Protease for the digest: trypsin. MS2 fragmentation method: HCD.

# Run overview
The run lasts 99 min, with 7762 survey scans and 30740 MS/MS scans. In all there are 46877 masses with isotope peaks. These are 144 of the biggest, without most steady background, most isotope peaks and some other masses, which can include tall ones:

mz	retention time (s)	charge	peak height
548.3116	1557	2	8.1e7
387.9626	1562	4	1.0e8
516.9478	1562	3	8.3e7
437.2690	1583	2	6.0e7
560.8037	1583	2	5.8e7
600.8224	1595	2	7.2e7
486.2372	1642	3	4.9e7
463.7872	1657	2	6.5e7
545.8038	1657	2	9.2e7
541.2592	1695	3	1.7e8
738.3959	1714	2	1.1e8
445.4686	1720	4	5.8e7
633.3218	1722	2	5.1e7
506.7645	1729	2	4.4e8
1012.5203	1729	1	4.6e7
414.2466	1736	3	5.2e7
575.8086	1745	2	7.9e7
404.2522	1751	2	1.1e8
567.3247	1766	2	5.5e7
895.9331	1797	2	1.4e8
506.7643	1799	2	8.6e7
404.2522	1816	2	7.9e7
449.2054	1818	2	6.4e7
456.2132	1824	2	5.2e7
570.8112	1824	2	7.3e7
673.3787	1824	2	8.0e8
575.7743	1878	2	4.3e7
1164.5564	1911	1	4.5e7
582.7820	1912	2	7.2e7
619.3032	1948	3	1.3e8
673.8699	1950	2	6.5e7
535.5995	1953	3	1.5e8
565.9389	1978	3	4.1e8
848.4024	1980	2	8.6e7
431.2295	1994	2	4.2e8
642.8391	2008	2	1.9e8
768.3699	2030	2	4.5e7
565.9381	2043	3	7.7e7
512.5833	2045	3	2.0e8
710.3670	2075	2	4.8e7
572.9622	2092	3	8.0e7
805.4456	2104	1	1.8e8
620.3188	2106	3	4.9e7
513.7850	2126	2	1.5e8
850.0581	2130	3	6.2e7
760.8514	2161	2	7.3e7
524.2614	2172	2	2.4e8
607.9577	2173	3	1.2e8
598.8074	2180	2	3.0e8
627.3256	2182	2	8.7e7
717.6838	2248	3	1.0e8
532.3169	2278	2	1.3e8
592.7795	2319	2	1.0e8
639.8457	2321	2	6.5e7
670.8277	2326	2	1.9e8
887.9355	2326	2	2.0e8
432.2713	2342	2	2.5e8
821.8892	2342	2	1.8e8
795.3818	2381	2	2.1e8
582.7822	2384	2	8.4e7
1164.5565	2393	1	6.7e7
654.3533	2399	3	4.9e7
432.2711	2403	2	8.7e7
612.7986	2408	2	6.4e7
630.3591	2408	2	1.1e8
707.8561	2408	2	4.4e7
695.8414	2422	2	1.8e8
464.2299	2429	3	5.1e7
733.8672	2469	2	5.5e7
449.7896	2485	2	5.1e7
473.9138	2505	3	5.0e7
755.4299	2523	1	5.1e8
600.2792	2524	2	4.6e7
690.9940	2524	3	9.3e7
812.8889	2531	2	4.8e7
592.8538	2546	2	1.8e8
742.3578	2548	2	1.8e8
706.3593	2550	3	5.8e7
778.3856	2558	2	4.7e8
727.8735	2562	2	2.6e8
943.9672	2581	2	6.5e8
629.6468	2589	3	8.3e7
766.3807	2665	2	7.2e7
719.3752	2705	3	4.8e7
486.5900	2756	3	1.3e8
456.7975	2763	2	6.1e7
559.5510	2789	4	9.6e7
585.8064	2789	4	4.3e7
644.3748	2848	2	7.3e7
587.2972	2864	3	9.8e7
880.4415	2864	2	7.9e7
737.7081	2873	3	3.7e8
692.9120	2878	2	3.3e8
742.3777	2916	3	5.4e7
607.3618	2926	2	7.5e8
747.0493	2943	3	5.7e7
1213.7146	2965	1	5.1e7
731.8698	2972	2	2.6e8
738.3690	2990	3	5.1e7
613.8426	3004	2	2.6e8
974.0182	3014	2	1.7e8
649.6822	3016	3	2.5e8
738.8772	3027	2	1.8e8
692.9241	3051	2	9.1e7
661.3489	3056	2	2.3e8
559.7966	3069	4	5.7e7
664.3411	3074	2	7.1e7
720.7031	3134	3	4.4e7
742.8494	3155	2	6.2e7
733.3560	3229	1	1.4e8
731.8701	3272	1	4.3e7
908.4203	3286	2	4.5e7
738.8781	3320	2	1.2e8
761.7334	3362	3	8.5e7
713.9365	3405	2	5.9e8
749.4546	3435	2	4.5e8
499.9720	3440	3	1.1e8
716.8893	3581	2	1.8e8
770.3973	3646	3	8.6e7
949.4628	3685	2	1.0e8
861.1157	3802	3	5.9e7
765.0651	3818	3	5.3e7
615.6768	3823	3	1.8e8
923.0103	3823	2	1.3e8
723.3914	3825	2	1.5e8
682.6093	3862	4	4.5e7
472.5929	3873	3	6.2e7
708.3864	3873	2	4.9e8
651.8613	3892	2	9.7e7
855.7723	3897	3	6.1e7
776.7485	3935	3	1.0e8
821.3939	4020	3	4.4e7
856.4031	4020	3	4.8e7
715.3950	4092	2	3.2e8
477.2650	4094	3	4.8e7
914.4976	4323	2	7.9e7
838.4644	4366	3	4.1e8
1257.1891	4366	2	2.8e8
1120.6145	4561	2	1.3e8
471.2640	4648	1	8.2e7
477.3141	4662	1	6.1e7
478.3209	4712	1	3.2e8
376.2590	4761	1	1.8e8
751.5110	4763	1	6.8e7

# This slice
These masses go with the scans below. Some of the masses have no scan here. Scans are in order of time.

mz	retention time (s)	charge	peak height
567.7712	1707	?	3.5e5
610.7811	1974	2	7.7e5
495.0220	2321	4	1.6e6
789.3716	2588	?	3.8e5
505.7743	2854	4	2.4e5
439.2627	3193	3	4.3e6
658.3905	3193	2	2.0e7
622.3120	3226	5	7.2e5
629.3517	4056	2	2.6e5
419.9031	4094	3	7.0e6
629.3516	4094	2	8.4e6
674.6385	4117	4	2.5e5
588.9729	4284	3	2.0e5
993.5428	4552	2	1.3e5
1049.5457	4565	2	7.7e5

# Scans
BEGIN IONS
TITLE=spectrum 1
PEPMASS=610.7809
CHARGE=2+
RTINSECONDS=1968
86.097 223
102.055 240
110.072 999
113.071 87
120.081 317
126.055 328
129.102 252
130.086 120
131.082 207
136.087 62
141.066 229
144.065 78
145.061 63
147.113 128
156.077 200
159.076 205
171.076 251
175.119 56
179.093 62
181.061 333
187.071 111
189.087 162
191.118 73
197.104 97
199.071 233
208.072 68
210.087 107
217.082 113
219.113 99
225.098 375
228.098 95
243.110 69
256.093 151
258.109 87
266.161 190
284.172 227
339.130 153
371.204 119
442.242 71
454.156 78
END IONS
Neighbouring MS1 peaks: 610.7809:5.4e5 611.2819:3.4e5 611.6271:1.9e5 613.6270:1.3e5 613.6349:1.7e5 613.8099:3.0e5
Proposed sequence: ESGTDAAFASHK (0.90)
Ion assignments:
ion	m/z
y1	147.113
y2	284.172
y3	371.204
y4	442.242
b2	217.082
y1-H2O	129.102
y1-NH3	130.086
y2-H2O	266.161
b2-H2O	199.071
b3-H2O	256.093
a1	102.055
a2	189.087
internal GT-CO	131.082
internal GT-H2O	141.066
internal SG	145.061
internal GT	159.076
internal DA	187.071
internal AF-CO	191.118
internal SH-CO	197.104
internal AF	219.113
internal SH	225.098
internal DAA	258.109
Imm-H	110.072
Imm-F	120.081

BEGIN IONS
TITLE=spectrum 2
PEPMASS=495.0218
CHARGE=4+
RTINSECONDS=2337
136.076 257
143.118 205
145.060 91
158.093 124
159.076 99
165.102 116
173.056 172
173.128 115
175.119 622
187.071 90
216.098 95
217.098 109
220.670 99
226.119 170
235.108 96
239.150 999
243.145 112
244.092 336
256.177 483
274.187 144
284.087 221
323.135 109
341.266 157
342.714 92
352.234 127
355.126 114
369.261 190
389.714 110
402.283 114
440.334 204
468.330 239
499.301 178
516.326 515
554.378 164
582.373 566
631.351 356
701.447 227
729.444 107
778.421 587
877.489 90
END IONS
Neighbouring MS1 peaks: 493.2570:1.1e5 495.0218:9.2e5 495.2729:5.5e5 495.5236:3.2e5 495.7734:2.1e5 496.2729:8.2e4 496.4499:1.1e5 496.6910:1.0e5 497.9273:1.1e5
Proposed sequence: VRIVNFQGDAVFDNKVR (0.99)
Ion assignments:
ion	m/z
y1	175.119
y2	274.187
y3	402.283
y4	516.326
y5	631.351
y6	778.421
y6++	389.714
y7	877.489
b2	256.177
b3	369.261
b4	468.330
b5	582.373
b6	729.444
y1-NH3	158.093
y4-NH3	499.301
b2-NH3	239.150
b3-NH3	352.234
a3	341.266
a4	440.334
a5	554.378
a6	701.447
internal GD-CO	145.060
internal DA-CO	159.076
internal GD	173.056
internal DA	187.071
internal NK	243.145
internal GDA	244.092

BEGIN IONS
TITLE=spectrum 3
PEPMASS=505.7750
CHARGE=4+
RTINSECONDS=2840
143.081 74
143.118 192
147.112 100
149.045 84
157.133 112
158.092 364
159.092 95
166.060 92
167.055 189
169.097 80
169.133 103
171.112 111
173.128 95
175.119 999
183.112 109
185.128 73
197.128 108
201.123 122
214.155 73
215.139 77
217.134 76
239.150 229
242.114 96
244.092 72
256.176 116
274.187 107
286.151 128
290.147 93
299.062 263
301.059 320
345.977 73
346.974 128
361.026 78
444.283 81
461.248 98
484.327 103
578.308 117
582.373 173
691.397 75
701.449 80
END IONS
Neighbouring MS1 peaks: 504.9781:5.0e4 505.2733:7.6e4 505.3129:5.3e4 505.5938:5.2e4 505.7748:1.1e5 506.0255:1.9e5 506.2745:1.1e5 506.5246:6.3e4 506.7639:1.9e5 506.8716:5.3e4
Proposed sequence: unassigned

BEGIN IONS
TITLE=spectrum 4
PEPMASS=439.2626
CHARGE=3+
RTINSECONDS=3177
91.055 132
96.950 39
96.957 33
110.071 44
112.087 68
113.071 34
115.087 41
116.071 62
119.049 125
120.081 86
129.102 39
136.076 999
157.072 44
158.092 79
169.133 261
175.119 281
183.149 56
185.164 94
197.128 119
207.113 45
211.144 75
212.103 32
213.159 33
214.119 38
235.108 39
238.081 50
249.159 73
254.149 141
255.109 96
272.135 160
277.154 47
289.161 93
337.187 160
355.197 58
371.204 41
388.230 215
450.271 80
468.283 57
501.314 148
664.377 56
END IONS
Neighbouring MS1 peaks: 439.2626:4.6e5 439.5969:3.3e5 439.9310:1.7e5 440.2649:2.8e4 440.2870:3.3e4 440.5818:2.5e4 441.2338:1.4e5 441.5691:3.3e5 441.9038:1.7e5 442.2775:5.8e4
Proposed sequence: LPVGTIAYLVNR (0.98)
Ion assignments:
ion	m/z
y1	175.119
y2	289.161
y3	388.230
y4	501.314
y5	664.377
b2	211.144
b5	468.283
y1-NH3	158.092
y2-NH3	272.135
y3-NH3	371.204
b5-H2O	450.271
a2	183.149
internal PV-CO	169.133
internal LV-CO	185.164
internal PV	197.128
internal AY-CO	207.113
internal LV	213.159
internal VN	214.119
internal AY	235.108
internal YL-CO	249.159
internal PVG	254.149
internal YL	277.154
internal PVGT	355.197
Imm-R-NH3	112.087
Imm-Y	136.076

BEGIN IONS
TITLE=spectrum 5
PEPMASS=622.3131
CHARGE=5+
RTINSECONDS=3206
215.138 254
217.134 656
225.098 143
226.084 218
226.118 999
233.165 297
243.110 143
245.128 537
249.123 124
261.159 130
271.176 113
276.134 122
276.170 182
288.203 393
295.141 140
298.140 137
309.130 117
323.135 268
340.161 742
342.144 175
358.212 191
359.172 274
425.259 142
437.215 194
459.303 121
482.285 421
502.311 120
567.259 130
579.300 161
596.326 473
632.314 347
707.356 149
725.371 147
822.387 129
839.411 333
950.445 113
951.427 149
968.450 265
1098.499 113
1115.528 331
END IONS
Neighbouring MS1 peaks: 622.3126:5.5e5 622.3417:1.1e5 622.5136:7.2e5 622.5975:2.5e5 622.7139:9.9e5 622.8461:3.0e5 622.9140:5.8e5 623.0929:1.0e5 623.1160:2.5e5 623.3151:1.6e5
Proposed sequence: SDPQNPFIFKSNKFQTLFENENGHIR (0.90)
Ion assignments:
ion	m/z
y2	288.203
y3	425.259
y4	482.285
y5	596.326
y6	725.371
y7	839.411
y8	968.450
y9	1115.528
y2-NH3	271.176
y5-NH3	579.300
y6-H2O	707.356
y7-NH3	822.387
y8-H2O	950.445
y8-NH3	951.427
y9-NH3	1098.499
internal NGH	309.130
internal PQN	340.161
internal PFI	358.212
internal NPF	359.172
internal PQNP	437.215

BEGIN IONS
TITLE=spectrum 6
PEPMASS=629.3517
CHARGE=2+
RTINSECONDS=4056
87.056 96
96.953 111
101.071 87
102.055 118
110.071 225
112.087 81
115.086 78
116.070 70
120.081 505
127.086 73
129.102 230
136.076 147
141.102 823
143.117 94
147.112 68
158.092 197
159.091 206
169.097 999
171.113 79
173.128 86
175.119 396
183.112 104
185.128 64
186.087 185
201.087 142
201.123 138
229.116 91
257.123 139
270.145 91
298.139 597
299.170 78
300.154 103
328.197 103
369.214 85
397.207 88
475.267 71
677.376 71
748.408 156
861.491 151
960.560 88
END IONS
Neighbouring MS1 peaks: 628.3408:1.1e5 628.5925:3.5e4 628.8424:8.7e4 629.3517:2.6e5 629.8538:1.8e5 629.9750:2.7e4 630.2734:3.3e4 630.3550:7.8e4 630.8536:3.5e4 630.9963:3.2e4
Proposed sequence: PAEVLANAFGLR (0.99)
Ion assignments:
ion	m/z
y1	175.119
y6	677.376
y7	748.408
y8	861.491
y9	960.560
b2	169.097
b3	298.139
b4	397.207
y1-NH3	158.092
y3-NH3	328.197
y4-NH3	475.267
a2	141.102
a3	270.145
a4	369.214
internal GL-CO	143.117
internal GL	171.113
internal LA	185.128
internal AN	186.087
internal AE	201.087
internal EV-CO	201.123
internal EV	229.116
internal ANA	257.123
internal LAN	299.170
internal AEV	300.154
Imm-N	87.056
Imm-E	102.055
Imm-R-NH3	112.087
Imm-F	120.081

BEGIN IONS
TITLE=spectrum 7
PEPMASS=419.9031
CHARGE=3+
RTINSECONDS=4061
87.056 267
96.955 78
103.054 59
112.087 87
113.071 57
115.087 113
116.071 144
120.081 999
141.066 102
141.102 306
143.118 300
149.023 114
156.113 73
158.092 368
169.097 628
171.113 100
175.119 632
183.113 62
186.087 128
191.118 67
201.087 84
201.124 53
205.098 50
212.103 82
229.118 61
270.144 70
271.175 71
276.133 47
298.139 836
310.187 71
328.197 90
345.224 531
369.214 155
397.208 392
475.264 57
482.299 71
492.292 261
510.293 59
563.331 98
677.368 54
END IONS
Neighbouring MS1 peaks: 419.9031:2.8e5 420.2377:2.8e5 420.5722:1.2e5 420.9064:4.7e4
The same neutral mass as scan 6, in a different charge state and at about the same time. Shared peaks include scan 6's b2, b3, b4, y1 and y6.
Proposed sequence: PAEVLANAFGLR (0.99)
Ion assignments:
ion	m/z
y1	175.119
y3	345.224
y4	492.292
y5	563.331
y6	677.368
b2	169.097
b3	298.139
b4	397.208
b5	510.293
y1-NH3	158.092
y2-NH3	271.175
y3-NH3	328.197
y4-NH3	475.264
a2	141.102
a3	270.144
a4	369.214
a5	482.299
internal GL-CO	143.118
internal GL	171.113
internal AN	186.087
internal AE	201.087
internal EV-CO	201.124
internal FG	205.098
internal EV	229.118
internal AFG	276.133
Imm-N	87.056
Imm-R-NH3	112.087
Imm-F	120.081

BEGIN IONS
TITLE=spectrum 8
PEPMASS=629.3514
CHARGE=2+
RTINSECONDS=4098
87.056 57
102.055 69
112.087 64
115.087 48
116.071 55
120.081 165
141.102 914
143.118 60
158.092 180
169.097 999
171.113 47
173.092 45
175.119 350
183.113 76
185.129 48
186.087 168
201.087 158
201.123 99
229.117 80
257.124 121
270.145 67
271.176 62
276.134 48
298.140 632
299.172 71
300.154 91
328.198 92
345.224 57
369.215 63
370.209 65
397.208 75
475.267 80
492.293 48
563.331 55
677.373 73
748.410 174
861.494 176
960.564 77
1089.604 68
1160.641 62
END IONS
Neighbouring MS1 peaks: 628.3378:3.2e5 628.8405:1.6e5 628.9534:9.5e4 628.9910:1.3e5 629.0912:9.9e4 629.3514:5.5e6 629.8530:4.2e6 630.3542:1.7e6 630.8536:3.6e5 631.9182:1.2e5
Same precursor as scan 6. Recurring here: that scan's b2, b3, b4, y1, y6, y7, y8 and y9.
Proposed sequence: PAEVLANAFGLR (0.99)
Ion assignments:
ion	m/z
y1	175.119
y3	345.224
y4	492.293
y5	563.331
y6	677.373
y7	748.410
y8	861.494
y9	960.564
y10	1089.604
y11	1160.641
b2	169.097
b3	298.140
b4	397.208
y1-NH3	158.092
y2-NH3	271.176
y3-NH3	328.198
y4-NH3	475.267
a2	141.102
a3	270.145
a4	369.215
internal GL-CO	143.118
internal GL	171.113
internal AE-CO	173.092
internal LA	185.129
internal AN	186.087
internal AE	201.087
internal EV-CO	201.123
internal EV	229.117
internal ANA	257.124
internal AFG	276.134
internal LAN	299.172
internal AEV	300.154
internal LANA	370.209
Imm-N	87.056
Imm-E	102.055
Imm-R-NH3	112.087
Imm-F	120.081

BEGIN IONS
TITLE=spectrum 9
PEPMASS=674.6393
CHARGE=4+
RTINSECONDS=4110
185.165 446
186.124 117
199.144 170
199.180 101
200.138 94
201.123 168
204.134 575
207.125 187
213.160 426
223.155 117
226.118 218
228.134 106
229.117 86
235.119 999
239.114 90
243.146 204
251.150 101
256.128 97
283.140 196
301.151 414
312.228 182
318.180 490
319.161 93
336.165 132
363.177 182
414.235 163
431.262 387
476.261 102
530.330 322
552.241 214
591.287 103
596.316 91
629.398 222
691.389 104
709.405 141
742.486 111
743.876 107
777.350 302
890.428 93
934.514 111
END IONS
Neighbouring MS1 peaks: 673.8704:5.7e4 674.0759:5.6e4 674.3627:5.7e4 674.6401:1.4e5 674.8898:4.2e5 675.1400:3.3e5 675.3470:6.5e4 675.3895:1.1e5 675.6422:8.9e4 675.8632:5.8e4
Proposed sequence: (carb)-AKPHTIFLPQHIDADLILVVLNGK (0.30); alternatively AK(carb)PHTIFLPQHIDADLILVVLNGK (0.05); alternatively something else (0.65)
Same sequence; the site is what is uncertain.
Ion assignments under the best match:
ion	m/z
y2	204.134
y3	318.180
y4	431.262
y5	530.330
y6	629.398
y7	742.486
b2	243.146
b6	691.389
y2-H2O	186.124
y3-NH3	301.151
y4-NH3	414.235
b2-NH3	226.118
b8-NH3	934.514
internal LVV	312.228
internal PHT	336.165
internal PQH	363.177
internal LPQH	476.261
internal PQHID	591.287
internal PHTIF	596.316
internal PHTIFL	709.405

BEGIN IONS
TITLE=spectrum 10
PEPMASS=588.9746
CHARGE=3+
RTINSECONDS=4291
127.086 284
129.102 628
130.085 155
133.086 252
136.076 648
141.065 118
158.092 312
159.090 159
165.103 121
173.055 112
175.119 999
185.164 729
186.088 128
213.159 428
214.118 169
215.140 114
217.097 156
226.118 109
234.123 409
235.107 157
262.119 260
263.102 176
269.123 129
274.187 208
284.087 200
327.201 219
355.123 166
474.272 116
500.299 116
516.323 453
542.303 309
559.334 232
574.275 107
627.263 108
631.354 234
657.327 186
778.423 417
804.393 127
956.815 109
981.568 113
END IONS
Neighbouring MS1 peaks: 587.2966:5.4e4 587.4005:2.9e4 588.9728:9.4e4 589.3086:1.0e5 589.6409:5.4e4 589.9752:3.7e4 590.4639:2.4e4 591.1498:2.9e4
Proposed sequence: not identified

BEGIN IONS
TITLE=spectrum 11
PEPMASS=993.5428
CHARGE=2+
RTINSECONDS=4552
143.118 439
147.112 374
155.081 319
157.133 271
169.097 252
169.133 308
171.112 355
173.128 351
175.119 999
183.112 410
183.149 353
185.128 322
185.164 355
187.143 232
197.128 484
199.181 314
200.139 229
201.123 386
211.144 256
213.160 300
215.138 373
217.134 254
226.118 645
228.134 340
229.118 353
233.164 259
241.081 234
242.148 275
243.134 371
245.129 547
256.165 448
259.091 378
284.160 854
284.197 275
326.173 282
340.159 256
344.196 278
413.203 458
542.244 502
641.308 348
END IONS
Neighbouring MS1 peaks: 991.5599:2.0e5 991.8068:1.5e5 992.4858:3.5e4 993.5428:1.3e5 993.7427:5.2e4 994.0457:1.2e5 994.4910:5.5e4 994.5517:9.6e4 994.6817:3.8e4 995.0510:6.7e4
Proposed sequence: (ac)-AGIEEVELLGSVGSPFVIK (0.90)
Ion assignments:
ion	m/z
y1	147.112
b3	284.160
b4	413.203
b5	542.244
b6	641.308
a3	256.165

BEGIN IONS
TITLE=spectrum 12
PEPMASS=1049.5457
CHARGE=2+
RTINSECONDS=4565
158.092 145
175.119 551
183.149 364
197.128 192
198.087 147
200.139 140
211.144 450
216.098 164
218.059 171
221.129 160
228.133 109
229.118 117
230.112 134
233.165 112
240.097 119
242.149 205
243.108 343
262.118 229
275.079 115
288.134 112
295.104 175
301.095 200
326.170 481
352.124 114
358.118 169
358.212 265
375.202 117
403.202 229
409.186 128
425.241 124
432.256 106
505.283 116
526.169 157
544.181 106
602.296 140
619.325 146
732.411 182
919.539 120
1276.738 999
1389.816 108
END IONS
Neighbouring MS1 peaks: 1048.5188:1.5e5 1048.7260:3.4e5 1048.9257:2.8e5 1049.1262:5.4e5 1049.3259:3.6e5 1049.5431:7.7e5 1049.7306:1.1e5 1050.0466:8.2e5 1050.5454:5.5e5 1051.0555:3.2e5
Proposed sequence: EGGC(cam)GTFIPLFFNLIASVR (0.90)
Ion assignments:
ion	m/z
y1	175.119
y4	432.256
y8	919.539
y11	1276.738
y12	1389.816
y1-NH3	158.092
b6-H2O	544.181
a3	216.098
internal GGC(cam)	275.079
internal FIP	358.212
internal FNL	375.202
internal FFN	409.186
internal PLFF	505.283
internal PLFFN	619.325
internal PLFFNL	732.411

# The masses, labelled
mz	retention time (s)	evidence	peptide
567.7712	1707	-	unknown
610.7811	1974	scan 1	ESGTDAAFASHK
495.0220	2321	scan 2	VRIVNFQGDAVFDNKVR
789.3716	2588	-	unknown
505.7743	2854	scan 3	unknown
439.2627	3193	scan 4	LPVGTIAYLVNR
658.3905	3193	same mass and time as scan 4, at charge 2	LPVGTIAYLVNR
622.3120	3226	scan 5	SDPQNPFIFKSNKFQTLFENENGHIR
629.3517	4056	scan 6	PAEVLANAFGLR
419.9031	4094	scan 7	PAEVLANAFGLR
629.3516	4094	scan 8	PAEVLANAFGLR
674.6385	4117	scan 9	(carb)-AKPHTIFLPQHIDADLILVVLNGK (only a guess)
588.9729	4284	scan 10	unknown
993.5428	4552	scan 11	(ac)-AGIEEVELLGSVGSPFVIK
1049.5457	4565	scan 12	EGGC(cam)GTFIPLFFNLIASVR